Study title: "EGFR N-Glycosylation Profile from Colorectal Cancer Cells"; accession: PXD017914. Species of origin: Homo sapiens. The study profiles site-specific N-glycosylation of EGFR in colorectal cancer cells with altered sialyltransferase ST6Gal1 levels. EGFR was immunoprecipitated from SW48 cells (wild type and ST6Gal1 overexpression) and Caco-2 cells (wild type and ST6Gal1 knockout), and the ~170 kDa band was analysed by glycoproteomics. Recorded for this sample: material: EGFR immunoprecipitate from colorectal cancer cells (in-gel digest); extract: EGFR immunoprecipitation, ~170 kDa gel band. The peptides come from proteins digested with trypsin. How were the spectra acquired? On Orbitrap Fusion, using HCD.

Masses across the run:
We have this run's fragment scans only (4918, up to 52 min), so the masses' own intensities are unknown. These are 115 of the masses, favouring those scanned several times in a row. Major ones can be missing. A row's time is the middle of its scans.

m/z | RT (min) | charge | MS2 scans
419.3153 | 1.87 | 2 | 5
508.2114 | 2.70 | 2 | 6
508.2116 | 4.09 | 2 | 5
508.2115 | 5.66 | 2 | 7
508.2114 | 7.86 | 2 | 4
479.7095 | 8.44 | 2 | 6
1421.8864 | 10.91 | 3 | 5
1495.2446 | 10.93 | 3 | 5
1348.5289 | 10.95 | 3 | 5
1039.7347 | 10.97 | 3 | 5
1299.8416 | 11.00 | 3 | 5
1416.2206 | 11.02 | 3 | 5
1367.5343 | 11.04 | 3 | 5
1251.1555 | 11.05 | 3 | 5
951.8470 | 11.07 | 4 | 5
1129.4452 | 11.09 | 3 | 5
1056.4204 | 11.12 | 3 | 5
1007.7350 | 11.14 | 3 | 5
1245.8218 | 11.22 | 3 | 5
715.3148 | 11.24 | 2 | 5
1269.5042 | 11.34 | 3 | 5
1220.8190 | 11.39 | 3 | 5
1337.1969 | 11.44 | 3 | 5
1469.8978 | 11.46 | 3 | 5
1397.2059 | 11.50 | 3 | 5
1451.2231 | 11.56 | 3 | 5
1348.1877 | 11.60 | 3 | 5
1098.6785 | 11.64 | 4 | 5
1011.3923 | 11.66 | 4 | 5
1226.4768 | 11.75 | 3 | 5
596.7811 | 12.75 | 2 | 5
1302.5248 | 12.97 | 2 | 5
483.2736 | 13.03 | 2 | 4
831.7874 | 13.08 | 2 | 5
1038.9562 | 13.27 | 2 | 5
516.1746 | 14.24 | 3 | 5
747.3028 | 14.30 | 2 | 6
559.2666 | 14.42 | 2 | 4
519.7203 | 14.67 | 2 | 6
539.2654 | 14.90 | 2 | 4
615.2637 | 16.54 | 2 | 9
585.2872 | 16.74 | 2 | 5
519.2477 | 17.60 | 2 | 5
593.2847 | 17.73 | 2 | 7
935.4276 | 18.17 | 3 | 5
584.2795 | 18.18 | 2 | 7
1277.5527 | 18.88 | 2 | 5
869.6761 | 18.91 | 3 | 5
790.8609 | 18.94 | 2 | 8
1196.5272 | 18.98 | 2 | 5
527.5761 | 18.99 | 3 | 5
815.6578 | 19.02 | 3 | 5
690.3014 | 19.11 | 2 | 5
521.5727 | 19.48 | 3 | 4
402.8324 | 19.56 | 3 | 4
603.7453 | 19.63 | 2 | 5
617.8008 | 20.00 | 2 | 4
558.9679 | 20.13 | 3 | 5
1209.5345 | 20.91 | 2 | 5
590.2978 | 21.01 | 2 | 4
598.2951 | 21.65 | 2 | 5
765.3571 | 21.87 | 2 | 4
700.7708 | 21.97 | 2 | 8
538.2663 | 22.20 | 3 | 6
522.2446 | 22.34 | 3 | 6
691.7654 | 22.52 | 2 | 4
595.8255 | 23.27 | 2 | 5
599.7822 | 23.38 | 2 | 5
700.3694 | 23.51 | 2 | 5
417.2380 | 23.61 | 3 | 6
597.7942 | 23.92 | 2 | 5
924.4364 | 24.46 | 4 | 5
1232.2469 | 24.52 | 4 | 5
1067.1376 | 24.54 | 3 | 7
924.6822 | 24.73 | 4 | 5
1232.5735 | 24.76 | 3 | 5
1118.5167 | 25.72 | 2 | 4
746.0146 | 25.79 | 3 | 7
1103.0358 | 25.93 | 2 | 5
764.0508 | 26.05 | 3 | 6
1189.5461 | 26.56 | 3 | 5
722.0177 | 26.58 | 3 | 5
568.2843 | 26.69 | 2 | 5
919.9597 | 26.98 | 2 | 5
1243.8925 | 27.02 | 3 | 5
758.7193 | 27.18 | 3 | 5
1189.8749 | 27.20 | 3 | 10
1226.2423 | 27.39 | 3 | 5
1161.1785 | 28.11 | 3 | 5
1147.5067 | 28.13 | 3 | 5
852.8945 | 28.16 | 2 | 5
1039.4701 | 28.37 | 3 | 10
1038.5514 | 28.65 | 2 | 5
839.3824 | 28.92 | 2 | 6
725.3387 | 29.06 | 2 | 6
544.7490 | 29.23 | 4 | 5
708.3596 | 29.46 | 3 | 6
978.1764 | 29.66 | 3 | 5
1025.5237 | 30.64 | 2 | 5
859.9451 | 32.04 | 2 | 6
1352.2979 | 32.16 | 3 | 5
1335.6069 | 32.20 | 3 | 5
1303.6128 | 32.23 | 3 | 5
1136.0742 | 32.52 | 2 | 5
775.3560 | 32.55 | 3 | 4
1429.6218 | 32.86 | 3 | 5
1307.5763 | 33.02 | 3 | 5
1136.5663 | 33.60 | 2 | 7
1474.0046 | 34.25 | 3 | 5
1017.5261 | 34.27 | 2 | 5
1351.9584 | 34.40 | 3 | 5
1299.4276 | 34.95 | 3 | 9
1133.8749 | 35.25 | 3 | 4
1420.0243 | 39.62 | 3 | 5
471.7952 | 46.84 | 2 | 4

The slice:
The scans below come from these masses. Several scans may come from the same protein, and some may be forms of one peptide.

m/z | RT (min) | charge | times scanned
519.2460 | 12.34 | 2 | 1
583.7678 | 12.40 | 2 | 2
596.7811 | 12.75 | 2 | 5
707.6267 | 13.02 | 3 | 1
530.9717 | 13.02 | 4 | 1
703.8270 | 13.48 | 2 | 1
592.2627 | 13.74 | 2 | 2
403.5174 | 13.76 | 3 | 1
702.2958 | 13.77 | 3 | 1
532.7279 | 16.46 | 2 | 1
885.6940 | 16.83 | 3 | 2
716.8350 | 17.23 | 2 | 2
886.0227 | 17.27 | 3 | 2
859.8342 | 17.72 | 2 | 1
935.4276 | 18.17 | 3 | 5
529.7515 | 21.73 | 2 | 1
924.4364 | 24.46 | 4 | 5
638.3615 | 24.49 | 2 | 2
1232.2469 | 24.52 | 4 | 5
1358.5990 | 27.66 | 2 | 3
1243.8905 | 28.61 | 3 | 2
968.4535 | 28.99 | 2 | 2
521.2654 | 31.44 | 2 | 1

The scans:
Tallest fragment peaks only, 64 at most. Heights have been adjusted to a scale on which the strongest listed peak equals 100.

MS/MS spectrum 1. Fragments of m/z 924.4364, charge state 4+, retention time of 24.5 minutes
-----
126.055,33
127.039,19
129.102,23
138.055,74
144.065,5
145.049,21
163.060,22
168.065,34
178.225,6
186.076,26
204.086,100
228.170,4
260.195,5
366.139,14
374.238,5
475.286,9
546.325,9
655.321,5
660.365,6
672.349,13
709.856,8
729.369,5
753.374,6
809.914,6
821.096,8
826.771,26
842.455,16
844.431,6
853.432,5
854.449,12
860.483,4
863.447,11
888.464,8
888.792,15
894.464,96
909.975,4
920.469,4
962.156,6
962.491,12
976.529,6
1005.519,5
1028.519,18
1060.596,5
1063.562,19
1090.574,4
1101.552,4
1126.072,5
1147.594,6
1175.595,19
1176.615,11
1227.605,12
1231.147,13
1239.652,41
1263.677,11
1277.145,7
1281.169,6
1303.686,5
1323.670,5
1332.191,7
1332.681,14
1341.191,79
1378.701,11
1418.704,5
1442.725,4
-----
Peptide matches:
1. KVC[Carbamidomethyl]NGIGIGEFKDSLSIN[Glycan:HexNAc2Hex5]ATNIK [90%]
Source protein: Epidermal growth factor receptor (EGFR, P00533)
Annotated peaks: 129.10 = y1-H2O | 138.06 = HexNAc fragment | 144.07 = HexNAc fragment | 168.07 = HexNAc-2H2O | 186.08 = HexNAc-H2O | 204.09 = HexNAc | 228.17 = b2 | 260.20 = y2 | 366.14 = HexHexNAc | 374.24 = y3 | 475.29 = y4 | 546.33 = y5 | 655.32 = b6-NH3 | 660.37 = y6 | 672.35 = b6 | 709.86 = b13 2+ | 729.37 = b7 | 753.37 = b14 2+ | 809.91 = b15 2+ | 826.77 = Y0 3+ | 842.46 = b8 | 844.43 = b16-H2O 2+ | 853.43 = b16 2+ | 860.48 = y8 | 894.46 = Y1 3+ | 909.98 = b17 2+ | 962.16 = Y2 3+ | 962.49 = Y2 3+ isotope | 1028.52 = b10 | 1060.60 = y10 | 1101.55 = b21-NH3 2+ | 1126.07 = y21 2+ | 1147.59 = a11 | 1175.60 = b11 | 1239.65 = Y0 2+ | 1303.69 = b12 | 1341.19 = Y1 2+ | 1418.70 = b13 | 1442.73 = Y2 2+

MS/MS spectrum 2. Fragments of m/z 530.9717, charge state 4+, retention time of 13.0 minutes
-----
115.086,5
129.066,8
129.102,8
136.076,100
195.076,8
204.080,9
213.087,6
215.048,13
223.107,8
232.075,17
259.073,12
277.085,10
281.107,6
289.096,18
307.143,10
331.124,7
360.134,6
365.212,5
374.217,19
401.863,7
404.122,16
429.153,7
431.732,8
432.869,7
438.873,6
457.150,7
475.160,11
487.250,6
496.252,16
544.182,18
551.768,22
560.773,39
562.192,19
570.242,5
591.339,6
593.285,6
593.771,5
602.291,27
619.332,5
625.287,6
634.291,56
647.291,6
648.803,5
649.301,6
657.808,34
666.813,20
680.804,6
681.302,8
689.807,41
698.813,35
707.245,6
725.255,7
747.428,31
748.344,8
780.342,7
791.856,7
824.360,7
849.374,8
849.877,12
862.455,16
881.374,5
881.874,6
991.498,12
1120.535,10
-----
Peptide matches:
1. AC[Carbamidomethyl]GADSYEM[Oxidation]EEDGVRKC[Carbamidomethyl]K [99%]
Source protein: Epidermal growth factor receptor (EGFR, P00533)
Annotated peaks: 129.07 = internal GA | 129.10 = y1-H2O | 136.08 = immonium Y | 204.08 = a2 | 232.08 = b2 | 259.07 = internal EM[Oxidation]-H2O | 277.09 = internal EM[Oxidation] | 289.10 = b3 | 307.14 = y2 | 331.12 = internal GADS | 360.13 = b4 | 374.22 = y6 2+ | 404.12 = internal C[Carbamidomethyl]GAD | 431.73 = y7 2+ | 457.15 = b5-H2O | 475.16 = b5 | 487.25 = y8-H2O 2+ | 496.25 = y8 2+ | 544.18 = b6-H2O | 551.77 = y9-H2O 2+ | 560.77 = y9 2+ | 562.19 = b6 | 591.34 = y4 | 602.29 = y10-CH4SO 2+ | 625.29 = y10-H2O 2+ | 634.29 = y10 2+ | 666.81 = y11-CH4SO 2+ | 689.81 = y11-H2O 2+ | 698.81 = y11 2+ | 707.25 = b7-H2O | 725.26 = b7 | 747.43 = y6 | 748.34 = y12-CH4SO 2+ | 780.34 = y12 2+ | 849.37 = y14-CH4SO 2+ | 849.88 = y14-CH4SO 2+ isotope | 862.46 = y7 | 881.37 = y14 2+ | 881.87 = y14 2+ isotope | 991.50 = y8 | 1120.54 = y9

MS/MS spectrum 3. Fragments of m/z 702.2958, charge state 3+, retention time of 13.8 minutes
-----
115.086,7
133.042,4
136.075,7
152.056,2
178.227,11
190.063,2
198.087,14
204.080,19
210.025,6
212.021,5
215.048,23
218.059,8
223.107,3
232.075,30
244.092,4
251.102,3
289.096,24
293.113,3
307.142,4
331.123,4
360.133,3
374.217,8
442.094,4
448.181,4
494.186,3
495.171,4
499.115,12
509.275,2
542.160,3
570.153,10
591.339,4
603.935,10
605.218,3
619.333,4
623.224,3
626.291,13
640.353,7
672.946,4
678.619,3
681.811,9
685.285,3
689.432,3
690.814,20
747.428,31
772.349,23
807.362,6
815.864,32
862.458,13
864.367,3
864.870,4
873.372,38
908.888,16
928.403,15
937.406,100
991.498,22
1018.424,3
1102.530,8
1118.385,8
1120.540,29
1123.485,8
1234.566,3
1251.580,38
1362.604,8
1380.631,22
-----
Against scan 2, this peptide measures about 15.99 Da lighter. Shared peaks include that scan's b4, y2, y4, y6, y6 2+, y7, y8 and y9. Shifted by that mass, divided by the ion's charge: that scan's y10 2+ to 626.29, y11 2+ to 690.81, y12 2+ to 772.35, y14 2+ to 873.37.
Peptide matches:
1. AC[Carbamidomethyl]GADSYEMEEDGVRKC[Carbamidomethyl]K [99%]
Source protein: Epidermal growth factor receptor (EGFR, P00533)
Annotated peaks: 133.04 = immonium C(cam) | 136.08 = immonium Y | 190.06 = internal C[Carbamidomethyl]G-CO | 204.08 = a2 | 218.06 = internal C[Carbamidomethyl]G | 223.11 = internal SY-CO | 232.08 = b2 | 244.09 = internal GAD | 251.10 = internal SY | 289.10 = b3 | 293.11 = internal YE | 307.14 = y2 | 331.12 = internal GADS | 360.13 = b4 | 374.22 = y6 2+ | 495.17 = internal DSYE | 591.34 = y4 | 626.29 = y10 2+ | 678.62 = y17 3+ | 681.81 = y11-H2O 2+ | 690.81 = y11 2+ | 747.43 = y6 | 772.35 = y12 2+ | 815.86 = y13 2+ | 862.46 = y7 | 864.37 = y14-H2O 2+ | 864.87 = y14-NH3 2+ | 873.37 = y14 2+ | 908.89 = y15 2+ | 928.40 = y16-H2O 2+ | 937.41 = y16 2+ | 991.50 = y8 | 1102.53 = y9-H2O | 1120.54 = y9 | 1251.58 = y10 | 1362.60 = y11-H2O | 1380.63 = y11

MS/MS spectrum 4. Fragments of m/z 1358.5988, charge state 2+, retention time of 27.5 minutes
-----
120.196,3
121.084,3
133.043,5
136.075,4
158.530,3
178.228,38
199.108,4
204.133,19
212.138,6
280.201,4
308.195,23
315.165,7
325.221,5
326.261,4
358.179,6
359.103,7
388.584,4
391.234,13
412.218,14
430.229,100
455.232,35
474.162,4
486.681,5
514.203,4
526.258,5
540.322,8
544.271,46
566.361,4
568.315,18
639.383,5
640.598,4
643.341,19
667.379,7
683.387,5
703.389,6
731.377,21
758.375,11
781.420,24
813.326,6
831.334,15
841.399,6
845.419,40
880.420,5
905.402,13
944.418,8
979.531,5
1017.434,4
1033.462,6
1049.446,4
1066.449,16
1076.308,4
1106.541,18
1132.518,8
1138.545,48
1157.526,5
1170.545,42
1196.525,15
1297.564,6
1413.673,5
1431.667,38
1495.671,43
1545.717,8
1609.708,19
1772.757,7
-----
Peptide matches:
1. DTC[Carbamidomethyl]PPLM[Oxidation]LYNPTTYQM[Oxidation]DVNPEGK [99%]
Source protein: Epidermal growth factor receptor (EGFR, P00533)
Annotated peaks: 133.04 = immonium C(cam) | 136.08 = immonium Y | 199.11 = internal PT | 204.13 = y2 | 308.20 = internal PPL | 315.17 = y3-H2O | 358.18 = internal PLM[Oxidation] | 359.10 = b3-H2O | 412.22 = y4-H2O | 430.23 = y4 | 455.23 = internal PPLM[Oxidation] | 474.16 = b4 | 526.26 = y5-H2O | 544.27 = y5 | 568.32 = internal PPLM[Oxidation]L | 643.34 = y6 | 731.38 = internal PPLM[Oxidation]LY | 758.38 = y7 | 813.33 = b7-H2O | 831.33 = b7 | 841.40 = y8-CH4SO | 880.42 = b8-CH4SO | 905.40 = y8 | 944.42 = b8 | 1033.46 = y9 | 1132.52 = y10-CH4SO | 1138.55 = y20-CH4SO 2+ | 1157.53 = b10-CH4SO | 1170.55 = y20 2+ | 1196.53 = y10 | 1297.56 = y11 | 1431.67 = y13-CH4SO | 1495.67 = y13 | 1545.72 = y14-CH4SO | 1609.71 = y14 | 1772.76 = y15

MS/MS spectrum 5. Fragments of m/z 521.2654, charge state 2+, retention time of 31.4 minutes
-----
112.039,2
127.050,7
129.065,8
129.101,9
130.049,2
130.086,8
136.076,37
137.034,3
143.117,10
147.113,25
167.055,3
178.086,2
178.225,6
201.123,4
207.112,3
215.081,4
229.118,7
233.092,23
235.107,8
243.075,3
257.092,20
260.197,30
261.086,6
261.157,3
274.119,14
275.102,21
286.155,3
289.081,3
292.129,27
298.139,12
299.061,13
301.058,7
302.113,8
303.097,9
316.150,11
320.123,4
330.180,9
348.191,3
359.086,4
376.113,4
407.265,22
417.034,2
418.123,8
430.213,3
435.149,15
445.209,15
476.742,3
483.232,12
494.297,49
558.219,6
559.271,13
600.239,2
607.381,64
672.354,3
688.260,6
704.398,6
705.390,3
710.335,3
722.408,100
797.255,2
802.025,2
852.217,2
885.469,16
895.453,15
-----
Peptide matches:
1. [Acetyl]-NYDLSFLK [65%]
Source protein: Epidermal growth factor receptor (EGFR, P00533), if the peptide is right
Annotated peaks: 129.07 = a1 | 129.10 = y1-H2O | 130.09 = y1-NH3 | 136.08 = immonium Y | 147.11 = y1 | 201.12 = internal LS | 207.11 = internal SF-CO | 229.12 = internal DL | 235.11 = internal SF | 260.20 = y2 | 261.16 = internal FL | 292.13 = a2 | 298.14 = internal DLS-H2O | 302.11 = b2-H2O | 303.10 = b2-NH3 | 316.15 = internal DLS | 320.12 = b2 | 330.18 = internal LSF-H2O | 348.19 = internal LSF | 407.27 = y3 | 418.12 = b3-NH3 | 435.15 = b3 | 494.30 = y4 | 607.38 = y5 | 704.40 = y6-H2O | 722.41 = y6 | 885.47 = y7

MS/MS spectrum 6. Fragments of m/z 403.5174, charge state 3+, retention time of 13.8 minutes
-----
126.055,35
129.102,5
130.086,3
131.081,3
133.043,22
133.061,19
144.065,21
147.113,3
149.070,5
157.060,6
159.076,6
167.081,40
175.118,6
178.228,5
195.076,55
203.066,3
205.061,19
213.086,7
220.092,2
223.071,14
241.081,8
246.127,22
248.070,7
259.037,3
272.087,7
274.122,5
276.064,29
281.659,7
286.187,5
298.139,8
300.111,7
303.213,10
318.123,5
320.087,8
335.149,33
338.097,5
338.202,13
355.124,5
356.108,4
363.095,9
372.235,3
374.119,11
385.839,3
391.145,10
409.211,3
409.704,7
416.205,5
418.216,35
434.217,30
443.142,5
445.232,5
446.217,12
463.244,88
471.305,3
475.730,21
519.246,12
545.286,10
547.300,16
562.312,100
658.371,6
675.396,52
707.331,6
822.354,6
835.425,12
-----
Peptide matches:
1. [Acetyl]-ESDC[Carbamidomethyl]LVC[Carbamidomethyl]RK [90%]
Source protein: Epidermal growth factor receptor (EGFR, P00533)
Annotated peaks: 129.10 = y1-H2O | 130.09 = y1-NH3 | 133.04 = immonium C(cam) | 144.07 = a1 | 147.11 = y1 | 203.07 = internal SD | 241.08 = b2-H2O | 246.13 = internal C[Carbamidomethyl]L-CO | 248.07 = internal DC[Carbamidomethyl]-CO | 274.12 = internal C[Carbamidomethyl]L | 276.06 = internal DC[Carbamidomethyl] | 281.66 = y4 2+ | 286.19 = y2-NH3 | 303.21 = y2 | 338.20 = y5 2+ | 356.11 = b3-H2O | 363.10 = internal SDC[Carbamidomethyl] | 374.12 = b3 | 409.70 = y6-NH3 2+ | 416.21 = internal VC[Carbamidomethyl]R | 418.22 = y6 2+ | 445.23 = y3-H2O | 446.22 = y3-NH3 | 463.24 = y3 | 475.73 = y7 2+ | 519.25 = y8 2+ | 545.29 = y4-NH3 | 562.31 = y4 | 658.37 = y5-NH3 | 675.40 = y5 | 835.43 = y6

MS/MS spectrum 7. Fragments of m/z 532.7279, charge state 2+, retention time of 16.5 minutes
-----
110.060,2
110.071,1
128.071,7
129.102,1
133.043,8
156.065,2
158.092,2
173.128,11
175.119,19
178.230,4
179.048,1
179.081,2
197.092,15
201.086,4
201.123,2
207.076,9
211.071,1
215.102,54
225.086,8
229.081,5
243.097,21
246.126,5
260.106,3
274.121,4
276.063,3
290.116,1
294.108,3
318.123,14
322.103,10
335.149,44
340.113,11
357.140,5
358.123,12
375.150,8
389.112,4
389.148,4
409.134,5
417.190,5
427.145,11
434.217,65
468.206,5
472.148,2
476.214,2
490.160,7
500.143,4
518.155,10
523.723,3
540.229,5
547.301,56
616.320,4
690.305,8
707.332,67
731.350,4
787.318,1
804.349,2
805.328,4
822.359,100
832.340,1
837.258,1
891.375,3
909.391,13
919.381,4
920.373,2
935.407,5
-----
Peptide matches:
1. [Delta:H(2)C(2)]-ESDC[Carbamidomethyl]LVC[Carbamidomethyl]R [90%]
Source protein: Epidermal growth factor receptor (EGFR, P00533)
Annotated peaks: 128.07 = a1 | 133.04 = immonium C(cam) | 156.07 = b1 | 158.09 = y1-NH3 | 175.12 = y1 | 215.10 = a2 | 225.09 = b2-H2O | 243.10 = b2 | 246.13 = internal C[Carbamidomethyl]L-CO | 260.11 = internal VC[Carbamidomethyl] | 274.12 = internal C[Carbamidomethyl]L | 276.06 = internal DC[Carbamidomethyl] | 318.12 = y2-NH3 | 335.15 = y2 | 340.11 = b3-H2O | 358.12 = b3 | 389.15 = internal DC[Carbamidomethyl]L | 417.19 = y3-NH3 | 434.22 = y3 | 490.16 = a4 | 500.14 = b4-H2O | 518.16 = b4 | 523.72 = p-H2O 2+ | 547.30 = y4 | 690.31 = y5-NH3 | 707.33 = y5 | 804.35 = y6-H2O | 805.33 = y6-NH3 | 822.36 = y6 | 891.38 = y7-H2O | 909.39 = y7

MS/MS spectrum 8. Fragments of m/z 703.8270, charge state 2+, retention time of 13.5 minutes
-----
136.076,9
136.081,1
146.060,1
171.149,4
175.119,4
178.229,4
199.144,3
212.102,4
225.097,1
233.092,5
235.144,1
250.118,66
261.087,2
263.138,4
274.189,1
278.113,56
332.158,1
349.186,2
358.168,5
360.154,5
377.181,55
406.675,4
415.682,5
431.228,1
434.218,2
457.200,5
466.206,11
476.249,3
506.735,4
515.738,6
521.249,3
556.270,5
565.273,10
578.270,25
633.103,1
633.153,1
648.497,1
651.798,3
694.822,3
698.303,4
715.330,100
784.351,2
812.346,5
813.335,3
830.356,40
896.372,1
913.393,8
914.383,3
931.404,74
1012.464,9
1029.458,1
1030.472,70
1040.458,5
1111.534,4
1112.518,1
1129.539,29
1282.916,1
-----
Peptide matches:
1. NYVVTDHGSC[Carbamidomethyl]VR [99%]
Source protein: Epidermal growth factor receptor (EGFR, P00533)
Annotated peaks: 136.08 = immonium Y | 171.15 = internal VV-CO | 175.12 = y1 | 199.14 = internal VV | 235.14 = internal YV-CO | 250.12 = a2 | 261.09 = b2-NH3 | 263.14 = internal YV | 274.19 = y2 | 278.11 = b2 | 349.19 = a3 | 358.17 = y6 2+ | 360.15 = b3-NH3 | 377.18 = b3 | 415.68 = y7 2+ | 434.22 = y3 | 457.20 = y8-H2O 2+ | 466.21 = y8 2+ | 476.25 = b4 | 506.74 = y9-H2O 2+ | 515.74 = y9 2+ | 521.25 = y4 | 556.27 = y10-H2O 2+ | 565.27 = y10 2+ | 578.27 = y5 | 694.82 = p-H2O 2+ | 698.30 = y6-NH3 | 715.33 = y6 | 813.34 = y7-NH3 | 830.36 = y7 | 913.39 = y8-H2O | 914.38 = y8-NH3 | 931.40 = y8 | 1012.46 = y9-H2O | 1030.47 = y9 | 1111.53 = y10-H2O | 1112.52 = y10-NH3 | 1129.54 = y10

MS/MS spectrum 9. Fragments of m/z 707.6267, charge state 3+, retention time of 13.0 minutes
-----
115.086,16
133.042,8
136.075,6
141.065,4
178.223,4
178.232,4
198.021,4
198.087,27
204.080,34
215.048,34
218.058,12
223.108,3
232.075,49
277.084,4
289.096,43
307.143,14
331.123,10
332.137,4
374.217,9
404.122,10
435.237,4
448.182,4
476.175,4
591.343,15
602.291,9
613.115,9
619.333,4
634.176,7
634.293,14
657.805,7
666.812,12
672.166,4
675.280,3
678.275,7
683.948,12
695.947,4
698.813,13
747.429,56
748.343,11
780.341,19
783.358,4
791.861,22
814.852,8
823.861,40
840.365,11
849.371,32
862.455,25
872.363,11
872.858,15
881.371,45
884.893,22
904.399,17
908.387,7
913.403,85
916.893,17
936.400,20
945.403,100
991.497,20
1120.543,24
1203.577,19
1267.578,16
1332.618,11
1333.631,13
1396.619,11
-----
Same neutral mass as scan 2, at another charge and at about the same time. Recurring here: that scan's y6 2+, y7, y8, y9, y10 2+, y11 2+, y12 2+ and y14 2+.
Peptide matches:
1. AC[Carbamidomethyl]GADSYEM[Oxidation]EEDGVRKC[Carbamidomethyl]K [99%]
Source protein: Epidermal growth factor receptor (EGFR, P00533)
Annotated peaks: 133.04 = immonium C(cam) | 136.08 = immonium Y | 204.08 = a2 | 218.06 = internal C[Carbamidomethyl]G | 232.08 = b2 | 277.08 = internal EM[Oxidation] | 289.10 = b3 | 307.14 = y2 | 331.12 = internal GADS | 374.22 = y6 2+ | 404.12 = internal C[Carbamidomethyl]GAD | 435.24 = y3 | 591.34 = y4 | 602.29 = y10-CH4SO 2+ | 634.29 = y10 2+ | 666.81 = y11-CH4SO 2+ | 683.95 = y17 3+ | 698.81 = y11 2+ | 747.43 = y6 | 748.34 = y12-CH4SO 2+ | 780.34 = y12 2+ | 791.86 = y13-CH4SO 2+ | 814.85 = y13-H2O 2+ | 823.86 = y13 2+ | 849.37 = y14-CH4SO 2+ | 862.46 = y7 | 872.36 = y14-H2O 2+ | 872.86 = y14-NH3 2+ | 881.37 = y14 2+ | 884.89 = y15-CH4SO 2+ | 908.39 = y15-NH3 2+ | 913.40 = y16-CH4SO 2+ | 916.89 = y15 2+ | 936.40 = y16-H2O 2+ | 945.40 = y16 2+ | 991.50 = y8 | 1120.54 = y9 | 1203.58 = y10-CH4SO | 1267.58 = y10 | 1332.62 = y11-CH4SO | 1333.63 = y11-CH4SO isotope | 1396.62 = y11

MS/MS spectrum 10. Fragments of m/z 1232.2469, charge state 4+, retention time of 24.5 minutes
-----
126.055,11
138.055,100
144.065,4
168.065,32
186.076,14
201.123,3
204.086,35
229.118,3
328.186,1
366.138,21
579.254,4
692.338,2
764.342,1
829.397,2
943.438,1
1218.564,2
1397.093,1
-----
Peptide matches: no confident match

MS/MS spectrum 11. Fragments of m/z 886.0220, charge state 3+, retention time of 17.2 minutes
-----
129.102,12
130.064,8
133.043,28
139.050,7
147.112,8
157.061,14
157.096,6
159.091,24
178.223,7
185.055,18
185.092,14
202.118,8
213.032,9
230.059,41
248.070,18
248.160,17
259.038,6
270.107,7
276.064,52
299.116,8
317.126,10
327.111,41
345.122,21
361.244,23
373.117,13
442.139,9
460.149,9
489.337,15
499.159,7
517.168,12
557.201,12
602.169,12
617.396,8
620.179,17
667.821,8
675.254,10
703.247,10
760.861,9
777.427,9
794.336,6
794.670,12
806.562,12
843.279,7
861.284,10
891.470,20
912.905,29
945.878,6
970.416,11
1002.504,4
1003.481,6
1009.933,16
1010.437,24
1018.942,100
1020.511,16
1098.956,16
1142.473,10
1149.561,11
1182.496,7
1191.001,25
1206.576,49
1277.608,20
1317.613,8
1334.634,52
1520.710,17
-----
Peptide matches:
1. C[Carbamidomethyl]DPSC[Carbamidomethyl]PN[Deamidated]GSC[Carbamidomethyl]WGAGEENC[Carbamidomethyl]QKLTK [98%]
Source protein: Epidermal growth factor receptor (EGFR, P00533)
Annotated peaks: 129.10 = y1-H2O | 133.04 = a1 | 147.11 = y1 | 157.10 = internal PS-CO | 159.09 = immonium W | 185.09 = internal PS | 248.07 = a2 | 248.16 = y2 | 270.11 = internal PN[Deamidated]G | 276.06 = b2 | 345.12 = a3 | 361.24 = y3 | 373.12 = b3 | 442.14 = b4-H2O | 460.15 = b4 | 489.34 = y4 | 517.17 = internal PN[Deamidated]GSC[Carbamidomethyl] | 557.20 = internal PSC[Carbamidomethyl]PN[Deamidated] | 602.17 = b5-H2O | 617.40 = y5 | 620.18 = b5 | 667.82 = y12 2+ | 703.25 = internal PN[Deamidated]GSC[Carbamidomethyl]W | 760.86 = y13 2+ | 777.43 = y6 | 794.34 = y21 3+ | 794.67 = y21 3+ isotope | 891.47 = y7 | 912.91 = y16 2+ | 970.42 = y17 2+ | 1002.50 = y8-H2O | 1003.48 = y8-NH3 | 1009.93 = y18-H2O 2+ | 1010.44 = y18-NH3 2+ | 1018.94 = y18 2+ | 1020.51 = y8 | 1098.96 = y19 2+ | 1142.47 = y20 2+ | 1149.56 = y9 | 1182.50 = y21-NH3 2+ | 1191.00 = y21 2+ | 1206.58 = y10 | 1277.61 = y11 | 1317.61 = y12-NH3 | 1334.63 = y12 | 1520.71 = y13

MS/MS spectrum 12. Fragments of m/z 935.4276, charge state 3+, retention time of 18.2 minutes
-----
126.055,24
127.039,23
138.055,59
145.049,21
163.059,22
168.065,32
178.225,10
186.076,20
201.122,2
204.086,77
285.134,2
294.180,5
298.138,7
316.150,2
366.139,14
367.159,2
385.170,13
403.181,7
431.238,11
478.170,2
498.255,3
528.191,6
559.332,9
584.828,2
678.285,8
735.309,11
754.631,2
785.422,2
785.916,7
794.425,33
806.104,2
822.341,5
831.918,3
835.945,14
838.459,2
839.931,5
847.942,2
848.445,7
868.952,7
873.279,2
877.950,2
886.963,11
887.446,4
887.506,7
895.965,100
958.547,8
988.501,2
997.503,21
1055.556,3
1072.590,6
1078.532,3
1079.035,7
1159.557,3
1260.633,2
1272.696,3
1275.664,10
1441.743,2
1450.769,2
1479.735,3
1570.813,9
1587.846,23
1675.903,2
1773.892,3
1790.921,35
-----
Peptide matches:
1. DSLSIN[Glycan:HexNAc2Hex5]ATNIKHFK [90%]
Source protein: Epidermal growth factor receptor (EGFR, P00533)
Annotated peaks: 138.06 = HexNAc fragment | 168.07 = HexNAc-2H2O | 186.08 = HexNAc-H2O | 201.12 = internal SL | 204.09 = HexNAc | 285.13 = internal HF | 294.18 = y2 | 298.14 = b3-H2O | 316.15 = b3 | 366.14 = HexHexNAc | 385.17 = b4-H2O | 403.18 = b4 | 431.24 = y3 | 498.26 = b5-H2O | 528.19 = Hex2HexNAc | 559.33 = y4 | 584.83 = y10-NH3 2+ | 794.43 = Y0 2+ | 887.51 = y7 | 895.97 = Y1 2+ | 958.55 = y8 | 997.50 = Y2 2+ | 1055.56 = y9-NH3 | 1072.59 = y9 | 1078.53 = Y3 2+ | 1079.04 = Y3 2+ isotope | 1159.56 = Y4 2+ | 1272.70 = y11 | 1441.74 = b13 | 1587.85 = Y0 | 1790.92 = Y1

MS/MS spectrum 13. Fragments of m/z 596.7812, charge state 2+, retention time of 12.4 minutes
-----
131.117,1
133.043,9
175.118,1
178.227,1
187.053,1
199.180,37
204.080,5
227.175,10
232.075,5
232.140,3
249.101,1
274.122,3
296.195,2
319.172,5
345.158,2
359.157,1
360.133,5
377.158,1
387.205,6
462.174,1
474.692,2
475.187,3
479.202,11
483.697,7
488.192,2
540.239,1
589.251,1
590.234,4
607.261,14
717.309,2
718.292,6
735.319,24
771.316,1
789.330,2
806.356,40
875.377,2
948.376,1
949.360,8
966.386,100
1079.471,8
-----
Peptide matches:
1. IIC[Carbamidomethyl]AQQC[Carbamidomethyl]SGR [99%]
Source protein: Epidermal growth factor receptor (EGFR, P00533)
Annotated peaks: 133.04 = immonium C(cam) | 175.12 = y1 | 199.18 = a2 | 204.08 = internal C[Carbamidomethyl]A-CO | 227.18 = b2 | 232.08 = internal C[Carbamidomethyl]A | 232.14 = y2 | 274.12 = internal IC[Carbamidomethyl] | 319.17 = y3 | 345.16 = internal IC[Carbamidomethyl]A | 359.16 = y6-H2O 2+ | 360.13 = internal C[Carbamidomethyl]AQ | 387.21 = b3 | 462.17 = y4-NH3 | 474.69 = y8-H2O 2+ | 475.19 = y8-NH3 2+ | 479.20 = y4 | 483.70 = y8 2+ | 488.19 = internal C[Carbamidomethyl]AQQ | 540.24 = y9 2+ | 589.25 = y5-H2O | 590.23 = y5-NH3 | 607.26 = y5 | 717.31 = y6-H2O | 718.29 = y6-NH3 | 735.32 = y6 | 789.33 = y7-NH3 | 806.36 = y7 | 948.38 = y8-H2O | 949.36 = y8-NH3 | 966.39 = y8 | 1079.47 = y9

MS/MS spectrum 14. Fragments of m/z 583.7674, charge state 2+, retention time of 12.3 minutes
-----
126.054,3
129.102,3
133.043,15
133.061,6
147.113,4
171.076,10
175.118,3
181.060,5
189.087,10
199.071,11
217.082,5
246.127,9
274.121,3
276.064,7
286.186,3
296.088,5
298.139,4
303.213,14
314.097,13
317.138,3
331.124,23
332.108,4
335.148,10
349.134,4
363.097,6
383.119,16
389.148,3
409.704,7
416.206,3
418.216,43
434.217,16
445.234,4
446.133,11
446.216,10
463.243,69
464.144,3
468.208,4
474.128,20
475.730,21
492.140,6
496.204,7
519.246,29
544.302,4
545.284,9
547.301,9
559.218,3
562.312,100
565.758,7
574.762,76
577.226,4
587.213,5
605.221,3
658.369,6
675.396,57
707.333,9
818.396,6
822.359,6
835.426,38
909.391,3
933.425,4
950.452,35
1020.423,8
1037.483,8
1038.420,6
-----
Compared with scan 6, the neutral mass is about 42.01 Da lighter. The peaks in common include that scan's y2, y3, y4, y5, y6, y6 2+, y7 2+ and y8 2+. Moved by the same mass: that scan's b3 to 332.11.
Peptide matches:
1. ESDC[Carbamidomethyl]LVC[Carbamidomethyl]RK [99%]
Source protein: Epidermal growth factor receptor (EGFR, P00533)
Annotated peaks: 129.10 = y1-H2O | 133.04 = immonium C(cam) | 147.11 = y1 | 189.09 = a2 | 199.07 = b2-H2O | 217.08 = b2 | 246.13 = internal C[Carbamidomethyl]L-CO | 274.12 = internal C[Carbamidomethyl]L | 276.06 = internal DC[Carbamidomethyl] | 286.19 = y2-NH3 | 303.21 = y2 | 314.10 = b3-H2O | 317.14 = internal C[Carbamidomethyl]R | 332.11 = b3 | 363.10 = internal SDC[Carbamidomethyl] | 389.15 = internal DC[Carbamidomethyl]L | 409.70 = y6-NH3 2+ | 416.21 = internal VC[Carbamidomethyl]R | 418.22 = y6 2+ | 445.23 = y3-H2O | 446.22 = y3-NH3 | 463.24 = y3 | 464.14 = a4 | 474.13 = b4-H2O | 475.73 = y7 2+ | 492.14 = b4 | 519.25 = y8 2+ | 544.30 = y4-H2O | 545.28 = y4-NH3 | 562.31 = y4 | 574.76 = p-H2O 2+ | 577.23 = a5 | 587.21 = b5-H2O | 605.22 = b5 | 658.37 = y5-NH3 | 675.40 = y5 | 818.40 = y6-NH3 | 835.43 = y6 | 933.43 = y7-NH3 | 950.45 = y7 | 1020.42 = b8 | 1037.48 = y8

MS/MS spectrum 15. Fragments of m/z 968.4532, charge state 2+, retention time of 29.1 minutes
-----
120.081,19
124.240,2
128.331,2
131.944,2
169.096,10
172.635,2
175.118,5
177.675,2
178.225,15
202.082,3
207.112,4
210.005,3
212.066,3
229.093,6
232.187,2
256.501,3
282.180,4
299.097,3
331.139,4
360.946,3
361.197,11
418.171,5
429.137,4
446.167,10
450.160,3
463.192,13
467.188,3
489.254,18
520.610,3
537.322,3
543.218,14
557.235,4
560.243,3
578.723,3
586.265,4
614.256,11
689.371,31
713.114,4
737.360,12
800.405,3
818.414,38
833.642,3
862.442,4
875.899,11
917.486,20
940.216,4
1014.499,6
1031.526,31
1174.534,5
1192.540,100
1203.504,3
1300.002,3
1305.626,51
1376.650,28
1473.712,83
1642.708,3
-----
Peptide matches:
1. FSNNPALC[Carbamidomethyl]N[Deamidated]VESIQWR [95%]
Source protein: Epidermal growth factor receptor (EGFR, P00533)
Annotated peaks: 120.08 = immonium F | 169.10 = internal PA | 175.12 = y1 | 202.08 = internal SN | 207.11 = a2 | 229.09 = internal NN | 282.18 = internal PAL | 331.14 = b3-H2O | 361.20 = y2 | 446.17 = b4-NH3 | 463.19 = b4 | 489.25 = y3 | 543.22 = b5-NH3 | 557.24 = internal PALC[Carbamidomethyl]N[Deamidated] | 560.24 = b5 | 614.26 = b6-NH3 | 689.37 = y5 | 737.36 = y12 2+ | 800.41 = y6-H2O | 818.41 = y6 | 917.49 = y7 | 1014.50 = y8-H2O | 1174.53 = y9-H2O | 1192.54 = y9 | 1305.63 = y10 | 1376.65 = y11 | 1473.71 = y12

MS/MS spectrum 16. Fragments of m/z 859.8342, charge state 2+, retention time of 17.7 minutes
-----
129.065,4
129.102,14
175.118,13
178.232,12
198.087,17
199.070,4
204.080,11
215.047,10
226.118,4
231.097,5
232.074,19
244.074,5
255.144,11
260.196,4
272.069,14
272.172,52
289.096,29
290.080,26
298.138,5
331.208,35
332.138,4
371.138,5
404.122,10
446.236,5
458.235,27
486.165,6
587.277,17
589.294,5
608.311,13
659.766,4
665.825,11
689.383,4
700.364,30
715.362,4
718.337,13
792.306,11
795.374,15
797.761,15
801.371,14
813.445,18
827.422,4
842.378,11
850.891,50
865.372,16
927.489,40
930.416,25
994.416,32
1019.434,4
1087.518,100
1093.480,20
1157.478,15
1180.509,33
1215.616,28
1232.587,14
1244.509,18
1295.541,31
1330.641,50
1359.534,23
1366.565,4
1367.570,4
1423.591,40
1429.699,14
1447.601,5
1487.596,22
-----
Compared with scan 2, the neutral mass is about 402.20 Da lighter. Recurring here: that scan's b2 and b3. Shifted by that mass: scan 2's y8 to 589.29 (y5 here), y9 to 718.34 (y6 here).
Peptide matches:
1. AC[Carbamidomethyl]GADSYEM[Oxidation]EE[Methyl]DGVR [85%]
Source protein: Epidermal growth factor receptor (EGFR, P00533)
Annotated peaks: 175.12 = y1 | 204.08 = a2 | 232.07 = b2 | 289.10 = b3 | 331.21 = y3 | 404.12 = internal C[Carbamidomethyl]GAD | 446.24 = y4 | 589.29 = y5 | 718.34 = y6 | 801.37 = y7-CH4SO | 865.37 = y7 | 930.42 = y8-CH4SO | 994.42 = y8 | 1093.48 = y9-CH4SO | 1157.48 = y9 | 1180.51 = y10-CH4SO | 1244.51 = y10 | 1295.54 = y11-CH4SO | 1359.53 = y11 | 1423.59 = y13-CH4SO | 1487.60 = y13

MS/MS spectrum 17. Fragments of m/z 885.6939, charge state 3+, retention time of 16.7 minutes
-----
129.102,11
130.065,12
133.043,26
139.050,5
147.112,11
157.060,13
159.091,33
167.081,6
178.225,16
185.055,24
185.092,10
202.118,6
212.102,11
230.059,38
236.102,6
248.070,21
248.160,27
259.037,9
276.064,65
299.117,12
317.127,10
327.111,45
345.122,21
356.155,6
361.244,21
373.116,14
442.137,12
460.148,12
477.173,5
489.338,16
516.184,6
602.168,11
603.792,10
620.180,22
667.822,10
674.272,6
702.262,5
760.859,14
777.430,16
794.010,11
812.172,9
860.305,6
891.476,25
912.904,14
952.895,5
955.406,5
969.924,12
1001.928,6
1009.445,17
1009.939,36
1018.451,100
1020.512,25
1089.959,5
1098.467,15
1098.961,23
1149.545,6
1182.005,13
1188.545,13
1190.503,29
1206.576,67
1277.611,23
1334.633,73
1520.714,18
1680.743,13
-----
Compared with scan 11, the neutral mass is about 0.98 Da lighter. The peaks in common include scan 11's y9, y10, y11, y12, y12 2+, y13, y13 2+ and y16 2+. Moved by the same mass, divided by the ion's charge: that scan's y17 2+ to 969.92, y18 2+ to 1018.45, y19 2+ to 1098.47, y21 2+ to 1190.50, y21 3+ to 794.01.
Peptide matches:
1. C[Carbamidomethyl]DPSC[Carbamidomethyl]PNGSC[Carbamidomethyl]WGAGEENC[Carbamidomethyl]QKLTK [99%]
Source protein: Epidermal growth factor receptor (EGFR, P00533)
Annotated peaks: 129.10 = y1-H2O | 133.04 = a1 | 147.11 = y1 | 159.09 = immonium W | 167.08 = internal PS-H2O | 185.09 = internal PS | 212.10 = internal PN | 248.07 = a2 | 248.16 = y2 | 276.06 = b2 | 345.12 = a3 | 356.16 = internal PNGS | 361.24 = y3 | 373.12 = b3 | 442.14 = b4-H2O | 460.15 = b4 | 489.34 = y4 | 516.18 = internal PNGSC[Carbamidomethyl] | 602.17 = b5-H2O | 603.79 = y10 2+ | 620.18 = b5 | 667.82 = y12 2+ | 702.26 = internal PNGSC[Carbamidomethyl]W | 760.86 = y13 2+ | 777.43 = y6 | 794.01 = y21 3+ | 891.48 = y7 | 912.90 = y16 2+ | 969.92 = y17 2+ | 1009.45 = y18-H2O 2+ | 1009.94 = y18-NH3 2+ | 1018.45 = y18 2+ | 1020.51 = y8 | 1089.96 = y19-NH3 2+ | 1098.47 = y19 2+ | 1098.96 = y19 2+ isotope | 1149.55 = y9 | 1190.50 = y21 2+ | 1206.58 = y10 | 1277.61 = y11 | 1334.63 = y12 | 1520.71 = y13 | 1680.74 = y14

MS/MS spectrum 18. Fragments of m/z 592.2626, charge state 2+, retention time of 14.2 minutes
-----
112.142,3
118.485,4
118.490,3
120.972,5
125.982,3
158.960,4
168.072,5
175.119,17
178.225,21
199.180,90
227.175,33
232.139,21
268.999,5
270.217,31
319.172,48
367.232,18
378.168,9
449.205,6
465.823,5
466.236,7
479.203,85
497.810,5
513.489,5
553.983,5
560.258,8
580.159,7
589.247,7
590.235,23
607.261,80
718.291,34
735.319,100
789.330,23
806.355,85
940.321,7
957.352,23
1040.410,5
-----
Relative to scan 13, this peptide measures about 9.04 Da lighter. Recurring here: scan 13's b2, y1, y2, y3, y4, y5, y6 and y7. Shifted by that mass: that scan's b3 to 378.17, y8 to 957.35.
Peptide matches:
1. IIC[Trioxidation]AQQC[Carbamidomethyl]SGR [90%]
Source protein: Epidermal growth factor receptor (EGFR, P00533)
Annotated peaks: 175.12 = y1 | 199.18 = a2 | 227.18 = b2 | 232.14 = y2 | 319.17 = y3 | 378.17 = b3 | 449.21 = b4 | 479.20 = y4 | 589.25 = y5-H2O | 590.24 = y5-NH3 | 607.26 = y5 | 718.29 = y6-NH3 | 735.32 = y6 | 789.33 = y7-NH3 | 806.36 = y7 | 940.32 = y8-NH3 | 957.35 = y8

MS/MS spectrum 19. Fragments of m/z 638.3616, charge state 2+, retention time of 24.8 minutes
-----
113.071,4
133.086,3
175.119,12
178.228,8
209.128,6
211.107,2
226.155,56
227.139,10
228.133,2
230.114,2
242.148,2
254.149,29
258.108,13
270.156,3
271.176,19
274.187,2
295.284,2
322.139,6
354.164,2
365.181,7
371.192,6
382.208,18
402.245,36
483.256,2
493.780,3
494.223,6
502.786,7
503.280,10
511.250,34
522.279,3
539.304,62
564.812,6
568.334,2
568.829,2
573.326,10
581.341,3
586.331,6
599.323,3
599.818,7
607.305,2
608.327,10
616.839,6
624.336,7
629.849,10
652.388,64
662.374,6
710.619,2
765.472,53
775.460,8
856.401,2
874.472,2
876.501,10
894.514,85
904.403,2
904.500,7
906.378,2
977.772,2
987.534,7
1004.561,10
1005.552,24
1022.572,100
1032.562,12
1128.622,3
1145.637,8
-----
Peptide matches:
1. [Delta:H(2)C(2)]-NLQEILHGAVR [65%]
Source protein: Epidermal growth factor receptor (EGFR, P00533), if the peptide is right
Annotated peaks: 113.07 = a1 | 175.12 = y1 | 226.16 = a2 | 228.13 = internal GAV | 230.11 = internal QE-CO | 242.15 = internal LQ | 254.15 = b2 | 258.11 = internal QE | 270.16 = y5 2+ | 274.19 = y2 | 365.18 = b3-NH3 | 371.19 = internal LQE | 382.21 = b3 | 402.25 = y4 | 483.26 = a4 | 494.22 = b4-NH3 | 502.79 = y9-H2O 2+ | 503.28 = y9-NH3 2+ | 511.25 = b4 | 522.28 = y5-NH3 | 539.30 = y5 | 568.33 = y10 2+ | 607.31 = b5-NH3 | 624.34 = b5 | 629.85 = p-NH3 2+ | 652.39 = y6 | 765.47 = y7 | 874.47 = b7 | 876.50 = y8-H2O | 894.51 = y8 | 1004.56 = y9-H2O | 1005.55 = y9-NH3 | 1022.57 = y9

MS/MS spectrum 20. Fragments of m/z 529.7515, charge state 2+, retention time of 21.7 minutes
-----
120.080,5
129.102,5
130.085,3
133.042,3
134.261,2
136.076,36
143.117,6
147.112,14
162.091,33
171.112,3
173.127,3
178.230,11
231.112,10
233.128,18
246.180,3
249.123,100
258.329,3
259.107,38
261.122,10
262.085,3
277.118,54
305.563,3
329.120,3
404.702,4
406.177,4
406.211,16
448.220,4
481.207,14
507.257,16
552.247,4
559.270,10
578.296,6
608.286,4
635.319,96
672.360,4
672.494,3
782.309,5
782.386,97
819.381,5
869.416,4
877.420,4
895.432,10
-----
Peptide matches:
1. [Delta:H(2)C(2)]-YSFGATC[Carbamidomethyl]VK [75%]
Source protein: Epidermal growth factor receptor (EGFR, P00533), if the peptide is right
Annotated peaks: 120.08 = immonium F | 129.10 = y1-H2O | 130.09 = y1-NH3 | 133.04 = immonium C(cam) | 136.08 = immonium Y | 147.11 = y1 | 162.09 = a1 | 246.18 = y2 | 249.12 = a2 | 259.11 = b2-H2O | 262.09 = internal TC[Carbamidomethyl] | 277.12 = b2 | 406.18 = b3-H2O | 406.21 = y3 | 481.21 = b4 | 507.26 = y4 | 552.25 = b5 | 578.30 = y5 | 635.32 = y6 | 782.39 = y7 | 869.42 = y8

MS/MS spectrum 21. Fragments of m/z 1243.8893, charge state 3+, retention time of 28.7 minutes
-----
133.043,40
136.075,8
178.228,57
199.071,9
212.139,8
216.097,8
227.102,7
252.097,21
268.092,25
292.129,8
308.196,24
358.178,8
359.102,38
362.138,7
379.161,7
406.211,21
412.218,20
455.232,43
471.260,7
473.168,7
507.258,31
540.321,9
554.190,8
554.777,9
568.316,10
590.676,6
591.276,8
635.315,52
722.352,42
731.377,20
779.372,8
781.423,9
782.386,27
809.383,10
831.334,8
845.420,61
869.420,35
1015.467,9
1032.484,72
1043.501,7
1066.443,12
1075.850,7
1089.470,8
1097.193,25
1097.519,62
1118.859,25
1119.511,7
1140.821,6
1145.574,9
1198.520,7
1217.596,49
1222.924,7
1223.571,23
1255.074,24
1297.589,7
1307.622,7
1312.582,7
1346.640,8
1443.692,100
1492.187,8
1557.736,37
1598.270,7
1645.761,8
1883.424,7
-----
Against scan 4, this peptide measures about 1013.46 Da heavier. The peaks in common include that scan's b7. Shifted by that mass: that scan's y2 to 1217.60 (y11 here), y4 to 1443.69 (y13 here), y5 to 1557.74 (y14 here).
Peptide matches:
1. DTC[Carbamidomethyl]PPLM[Oxidation]LYNPTTYQM[Oxidation]DVNPEGKYSFGATC[Carbamidomethyl]VK [90%]
Source protein: Epidermal growth factor receptor (EGFR, P00533)
Annotated peaks: 133.04 = immonium C(cam) | 136.08 = immonium Y | 199.07 = b2-H2O | 227.10 = internal PE | 292.13 = internal YQ | 308.20 = internal PPL | 358.18 = internal PLM[Oxidation] | 359.10 = b3-H2O | 362.14 = internal M[Oxidation]DV | 406.21 = y3 | 412.22 = internal PEGK | 455.23 = internal PPLM[Oxidation] | 471.26 = internal PLM[Oxidation]L | 507.26 = y4 | 554.19 = internal YQM[Oxidation]D | 568.32 = internal PPLM[Oxidation]L | 591.28 = internal PTTYQ | 635.32 = y6 | 722.35 = y13 2+ | 731.38 = internal PPLM[Oxidation]LY | 779.37 = y14 2+ | 782.39 = y7 | 831.33 = b7 | 869.42 = y8 | 1032.48 = y9 | 1089.47 = b9-H2O | 1217.60 = y11 | 1255.07 = y22 2+ | 1346.64 = y12 | 1443.69 = y13 | 1557.74 = y14

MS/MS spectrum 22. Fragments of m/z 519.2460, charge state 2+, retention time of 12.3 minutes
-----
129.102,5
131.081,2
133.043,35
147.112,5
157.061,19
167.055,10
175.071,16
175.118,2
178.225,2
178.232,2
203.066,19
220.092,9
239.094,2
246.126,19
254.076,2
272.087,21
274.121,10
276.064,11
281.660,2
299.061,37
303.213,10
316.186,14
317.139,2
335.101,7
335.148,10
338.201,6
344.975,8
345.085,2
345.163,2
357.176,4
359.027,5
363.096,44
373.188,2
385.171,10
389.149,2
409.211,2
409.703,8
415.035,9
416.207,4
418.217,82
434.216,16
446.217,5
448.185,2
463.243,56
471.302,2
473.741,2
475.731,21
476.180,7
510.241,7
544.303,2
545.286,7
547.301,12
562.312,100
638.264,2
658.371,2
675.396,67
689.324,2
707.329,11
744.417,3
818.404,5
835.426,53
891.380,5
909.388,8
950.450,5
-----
Compared with scan 14, the neutral mass is about 129.04 Da lighter. Recurring here: scan 14's y2, y3, y4, y5, y6, y6 2+, y7 and y7 2+. Moved by the same mass: that scan's b3 to 203.07 (b2 here), b4 to 363.10 (b3 here), b5 to 476.18 (b4 here), b8 to 891.38 (b7 here).
Peptide matches:
1. SDC[Carbamidomethyl]LVC[Carbamidomethyl]RK [99%]
Source protein: Epidermal growth factor receptor (EGFR, P00533)
Annotated peaks: 129.10 = y1-H2O | 133.04 = immonium C(cam) | 147.11 = y1 | 175.07 = a2 | 203.07 = b2 | 246.13 = internal C[Carbamidomethyl]L-CO | 274.12 = internal C[Carbamidomethyl]L | 276.06 = internal DC[Carbamidomethyl] | 281.66 = y4 2+ | 303.21 = y2 | 317.14 = internal C[Carbamidomethyl]R | 335.10 = a3 | 338.20 = y5 2+ | 345.09 = b3-H2O | 363.10 = b3 | 373.19 = internal C[Carbamidomethyl]LV | 389.15 = internal DC[Carbamidomethyl]L | 409.70 = y6-NH3 2+ | 416.21 = internal VC[Carbamidomethyl]R | 418.22 = y6 2+ | 446.22 = y3-NH3 | 448.19 = a4 | 463.24 = y3 | 475.73 = y7 2+ | 476.18 = b4 | 510.24 = p-H2O 2+ | 544.30 = y4-H2O | 545.29 = y4-NH3 | 562.31 = y4 | 658.37 = y5-NH3 | 675.40 = y5 | 818.40 = y6-NH3 | 835.43 = y6 | 891.38 = b7 | 950.45 = y7

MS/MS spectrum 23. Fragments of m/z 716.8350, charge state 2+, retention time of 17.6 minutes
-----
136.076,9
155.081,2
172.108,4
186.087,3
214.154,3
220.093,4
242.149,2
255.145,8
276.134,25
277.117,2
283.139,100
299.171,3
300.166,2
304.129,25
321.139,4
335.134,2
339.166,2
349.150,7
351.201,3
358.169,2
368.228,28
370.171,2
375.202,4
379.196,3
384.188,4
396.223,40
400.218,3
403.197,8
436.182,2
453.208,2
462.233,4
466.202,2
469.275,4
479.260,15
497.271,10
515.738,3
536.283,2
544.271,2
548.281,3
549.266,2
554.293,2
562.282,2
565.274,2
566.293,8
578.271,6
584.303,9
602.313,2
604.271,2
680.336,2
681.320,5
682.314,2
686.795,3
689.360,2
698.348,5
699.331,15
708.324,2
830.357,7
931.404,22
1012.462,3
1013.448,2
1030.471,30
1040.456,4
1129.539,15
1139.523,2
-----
Compared with scan 8, this peptide measures about 26.02 Da heavier. Shared peaks include scan 8's y6 2+, y7, y8, y8 2+, y9, y9 2+, y10 and y10 2+. Moved by the same mass: that scan's b2 to 304.13, b3 to 403.20.
Peptide matches:
1. [Delta:H(2)C(2)]-NYVVTDHGSC[Carbamidomethyl]VR [80%]
Source protein: Epidermal growth factor receptor (EGFR, P00533), if the peptide is right
Annotated peaks: 136.08 = immonium Y | 276.13 = a2 | 304.13 = b2 | 358.17 = y6 2+ | 375.20 = a3 | 403.20 = b3 | 453.21 = internal VTDH | 466.20 = y8 2+ | 515.74 = y9 2+ | 565.27 = y10 2+ | 578.27 = y5 | 708.32 = p-NH3 2+ | 830.36 = y7 | 931.40 = y8 | 1012.46 = y9-H2O | 1013.45 = y9-NH3 | 1030.47 = y9 | 1129.54 = y10

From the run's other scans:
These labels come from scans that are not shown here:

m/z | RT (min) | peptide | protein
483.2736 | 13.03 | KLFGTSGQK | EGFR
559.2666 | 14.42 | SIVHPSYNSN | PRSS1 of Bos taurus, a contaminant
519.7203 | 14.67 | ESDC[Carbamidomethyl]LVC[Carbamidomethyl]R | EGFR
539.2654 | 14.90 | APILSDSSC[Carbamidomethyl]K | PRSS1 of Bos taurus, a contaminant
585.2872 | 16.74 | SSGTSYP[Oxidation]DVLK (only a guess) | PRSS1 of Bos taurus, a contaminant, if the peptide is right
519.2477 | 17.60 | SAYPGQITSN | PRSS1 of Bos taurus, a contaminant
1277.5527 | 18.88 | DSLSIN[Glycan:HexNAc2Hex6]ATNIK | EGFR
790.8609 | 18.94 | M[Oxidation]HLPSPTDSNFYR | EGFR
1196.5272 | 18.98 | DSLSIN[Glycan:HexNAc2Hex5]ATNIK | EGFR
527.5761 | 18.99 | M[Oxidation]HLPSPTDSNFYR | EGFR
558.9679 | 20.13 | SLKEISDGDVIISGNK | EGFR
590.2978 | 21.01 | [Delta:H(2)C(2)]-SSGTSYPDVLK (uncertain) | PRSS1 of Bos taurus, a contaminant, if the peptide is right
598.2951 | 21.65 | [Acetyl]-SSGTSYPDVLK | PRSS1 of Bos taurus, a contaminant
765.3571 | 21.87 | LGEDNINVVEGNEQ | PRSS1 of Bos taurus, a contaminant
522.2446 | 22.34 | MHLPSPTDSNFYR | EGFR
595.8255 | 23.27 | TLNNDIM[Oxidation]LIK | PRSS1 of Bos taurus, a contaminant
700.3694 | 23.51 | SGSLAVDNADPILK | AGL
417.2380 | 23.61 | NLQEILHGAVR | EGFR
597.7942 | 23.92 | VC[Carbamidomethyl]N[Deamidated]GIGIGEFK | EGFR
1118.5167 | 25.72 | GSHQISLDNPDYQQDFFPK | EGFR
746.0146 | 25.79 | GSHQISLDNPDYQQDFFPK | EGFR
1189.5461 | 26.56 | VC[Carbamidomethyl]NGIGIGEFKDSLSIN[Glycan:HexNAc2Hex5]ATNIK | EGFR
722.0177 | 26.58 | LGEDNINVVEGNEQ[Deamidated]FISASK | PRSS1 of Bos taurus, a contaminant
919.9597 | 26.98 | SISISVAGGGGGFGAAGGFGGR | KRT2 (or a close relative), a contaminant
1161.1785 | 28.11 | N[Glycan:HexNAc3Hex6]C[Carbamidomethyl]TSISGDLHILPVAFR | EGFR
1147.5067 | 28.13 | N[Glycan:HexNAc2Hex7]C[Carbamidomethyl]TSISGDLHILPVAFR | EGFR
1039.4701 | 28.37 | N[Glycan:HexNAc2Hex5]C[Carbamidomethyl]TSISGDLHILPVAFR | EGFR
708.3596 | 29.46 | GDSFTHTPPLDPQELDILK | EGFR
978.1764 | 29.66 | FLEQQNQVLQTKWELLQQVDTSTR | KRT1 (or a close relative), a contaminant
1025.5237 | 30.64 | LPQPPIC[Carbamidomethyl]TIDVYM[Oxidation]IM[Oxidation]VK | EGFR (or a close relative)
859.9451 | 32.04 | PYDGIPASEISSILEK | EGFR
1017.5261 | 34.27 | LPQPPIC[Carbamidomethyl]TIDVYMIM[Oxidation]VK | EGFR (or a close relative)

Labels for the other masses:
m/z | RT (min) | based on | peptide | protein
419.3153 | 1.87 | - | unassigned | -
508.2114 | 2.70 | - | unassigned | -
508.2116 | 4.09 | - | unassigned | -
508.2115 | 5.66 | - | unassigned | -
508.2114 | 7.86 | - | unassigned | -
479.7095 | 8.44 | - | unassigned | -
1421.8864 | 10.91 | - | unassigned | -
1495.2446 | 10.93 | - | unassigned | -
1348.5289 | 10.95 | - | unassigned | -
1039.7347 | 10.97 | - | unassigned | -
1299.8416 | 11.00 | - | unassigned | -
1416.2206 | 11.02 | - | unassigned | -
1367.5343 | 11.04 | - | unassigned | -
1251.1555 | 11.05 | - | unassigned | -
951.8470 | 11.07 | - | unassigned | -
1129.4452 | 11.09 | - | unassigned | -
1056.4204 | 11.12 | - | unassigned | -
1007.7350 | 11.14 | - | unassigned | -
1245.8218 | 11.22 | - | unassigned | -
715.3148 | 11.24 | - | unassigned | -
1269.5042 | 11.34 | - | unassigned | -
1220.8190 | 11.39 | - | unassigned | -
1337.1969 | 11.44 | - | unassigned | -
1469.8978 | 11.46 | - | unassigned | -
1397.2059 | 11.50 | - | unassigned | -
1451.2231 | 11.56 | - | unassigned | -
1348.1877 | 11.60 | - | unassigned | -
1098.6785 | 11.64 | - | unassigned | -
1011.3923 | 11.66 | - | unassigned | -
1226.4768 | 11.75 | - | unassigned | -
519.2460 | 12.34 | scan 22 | SDC[Carbamidomethyl]LVC[Carbamidomethyl]RK | EGFR
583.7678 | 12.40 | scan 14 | ESDC[Carbamidomethyl]LVC[Carbamidomethyl]RK | EGFR
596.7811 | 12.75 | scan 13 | IIC[Carbamidomethyl]AQQC[Carbamidomethyl]SGR | EGFR
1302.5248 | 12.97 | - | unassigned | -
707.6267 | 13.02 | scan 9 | AC[Carbamidomethyl]GADSYEM[Oxidation]EEDGVRKC[Carbamidomethyl]K | EGFR
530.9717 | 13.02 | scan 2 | AC[Carbamidomethyl]GADSYEM[Oxidation]EEDGVRKC[Carbamidomethyl]K | EGFR
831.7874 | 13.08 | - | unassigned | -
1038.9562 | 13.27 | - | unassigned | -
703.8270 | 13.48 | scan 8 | NYVVTDHGSC[Carbamidomethyl]VR | EGFR
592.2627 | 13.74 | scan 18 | IIC[Trioxidation]AQQC[Carbamidomethyl]SGR | EGFR
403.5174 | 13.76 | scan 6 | [Acetyl]-ESDC[Carbamidomethyl]LVC[Carbamidomethyl]RK | EGFR
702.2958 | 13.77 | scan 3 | AC[Carbamidomethyl]GADSYEMEEDGVRKC[Carbamidomethyl]K | EGFR
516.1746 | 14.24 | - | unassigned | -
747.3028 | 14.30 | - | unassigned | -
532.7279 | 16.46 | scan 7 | [Delta:H(2)C(2)]-ESDC[Carbamidomethyl]LVC[Carbamidomethyl]R | EGFR
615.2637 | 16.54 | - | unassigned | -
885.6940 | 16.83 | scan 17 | C[Carbamidomethyl]DPSC[Carbamidomethyl]PNGSC[Carbamidomethyl]WGAGEENC[Carbamidomethyl]QKLTK | EGFR
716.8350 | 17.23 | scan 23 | [Delta:H(2)C(2)]-NYVVTDHGSC[Carbamidomethyl]VR (uncertain) | EGFR, if the peptide is right
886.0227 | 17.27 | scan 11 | C[Carbamidomethyl]DPSC[Carbamidomethyl]PN[Deamidated]GSC[Carbamidomethyl]WGAGEENC[Carbamidomethyl]QKLTK | EGFR
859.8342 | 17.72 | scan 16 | AC[Carbamidomethyl]GADSYEM[Oxidation]EE[Methyl]DGVR | EGFR
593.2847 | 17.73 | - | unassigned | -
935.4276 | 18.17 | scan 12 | DSLSIN[Glycan:HexNAc2Hex5]ATNIKHFK | EGFR
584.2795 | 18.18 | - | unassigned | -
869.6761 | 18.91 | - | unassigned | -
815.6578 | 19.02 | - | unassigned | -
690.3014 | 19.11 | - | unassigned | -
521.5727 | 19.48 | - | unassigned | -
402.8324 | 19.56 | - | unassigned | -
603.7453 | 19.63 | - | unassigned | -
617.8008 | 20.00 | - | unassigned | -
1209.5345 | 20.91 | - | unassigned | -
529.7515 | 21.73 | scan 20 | [Delta:H(2)C(2)]-YSFGATC[Carbamidomethyl]VK (uncertain) | EGFR, if the peptide is right
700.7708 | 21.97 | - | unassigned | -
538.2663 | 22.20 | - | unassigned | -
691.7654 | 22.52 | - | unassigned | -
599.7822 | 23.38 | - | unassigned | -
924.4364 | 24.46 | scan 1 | KVC[Carbamidomethyl]NGIGIGEFKDSLSIN[Glycan:HexNAc2Hex5]ATNIK | EGFR
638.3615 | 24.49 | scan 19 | [Delta:H(2)C(2)]-NLQEILHGAVR (uncertain) | EGFR, if the peptide is right
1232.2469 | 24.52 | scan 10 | unassigned | -
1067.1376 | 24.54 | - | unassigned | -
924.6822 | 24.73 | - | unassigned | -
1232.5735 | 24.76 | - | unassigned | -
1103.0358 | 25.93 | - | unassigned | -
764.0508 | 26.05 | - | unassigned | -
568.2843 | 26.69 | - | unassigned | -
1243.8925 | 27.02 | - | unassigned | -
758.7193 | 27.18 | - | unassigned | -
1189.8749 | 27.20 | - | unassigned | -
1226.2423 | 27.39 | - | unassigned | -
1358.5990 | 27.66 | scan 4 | DTC[Carbamidomethyl]PPLM[Oxidation]LYNPTTYQM[Oxidation]DVNPEGK | EGFR
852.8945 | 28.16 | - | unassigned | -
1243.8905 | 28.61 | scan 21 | DTC[Carbamidomethyl]PPLM[Oxidation]LYNPTTYQM[Oxidation]DVNPEGKYSFGATC[Carbamidomethyl]VK | EGFR
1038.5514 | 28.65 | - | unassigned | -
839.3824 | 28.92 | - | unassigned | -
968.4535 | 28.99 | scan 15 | FSNNPALC[Carbamidomethyl]N[Deamidated]VESIQWR | EGFR
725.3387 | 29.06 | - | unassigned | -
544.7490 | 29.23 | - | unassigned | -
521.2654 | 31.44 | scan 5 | [Acetyl]-NYDLSFLK (uncertain) | EGFR, if the peptide is right
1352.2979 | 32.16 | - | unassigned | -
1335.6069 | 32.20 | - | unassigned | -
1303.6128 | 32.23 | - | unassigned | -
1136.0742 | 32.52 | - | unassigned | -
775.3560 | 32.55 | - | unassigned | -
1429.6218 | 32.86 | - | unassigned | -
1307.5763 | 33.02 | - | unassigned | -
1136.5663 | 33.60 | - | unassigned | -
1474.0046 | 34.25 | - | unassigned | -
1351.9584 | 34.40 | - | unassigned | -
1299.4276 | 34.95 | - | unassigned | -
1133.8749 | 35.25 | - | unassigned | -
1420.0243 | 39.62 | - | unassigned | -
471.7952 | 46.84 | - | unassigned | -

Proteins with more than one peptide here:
- Scans 1, 2, 3, 4, 6, 7, 8, 9, 11, 12, 13, 14, 15, 16, 17, 18, 21 and 22: 13 peptides of Epidermal growth factor receptor (EGFR, P00533). These scans cover residues 150-165, 190-222, 245-253, 262-293, 298-327 and 335-360 of its 1210 residues. Scans 5, 19, 20 and 23 may belong here too.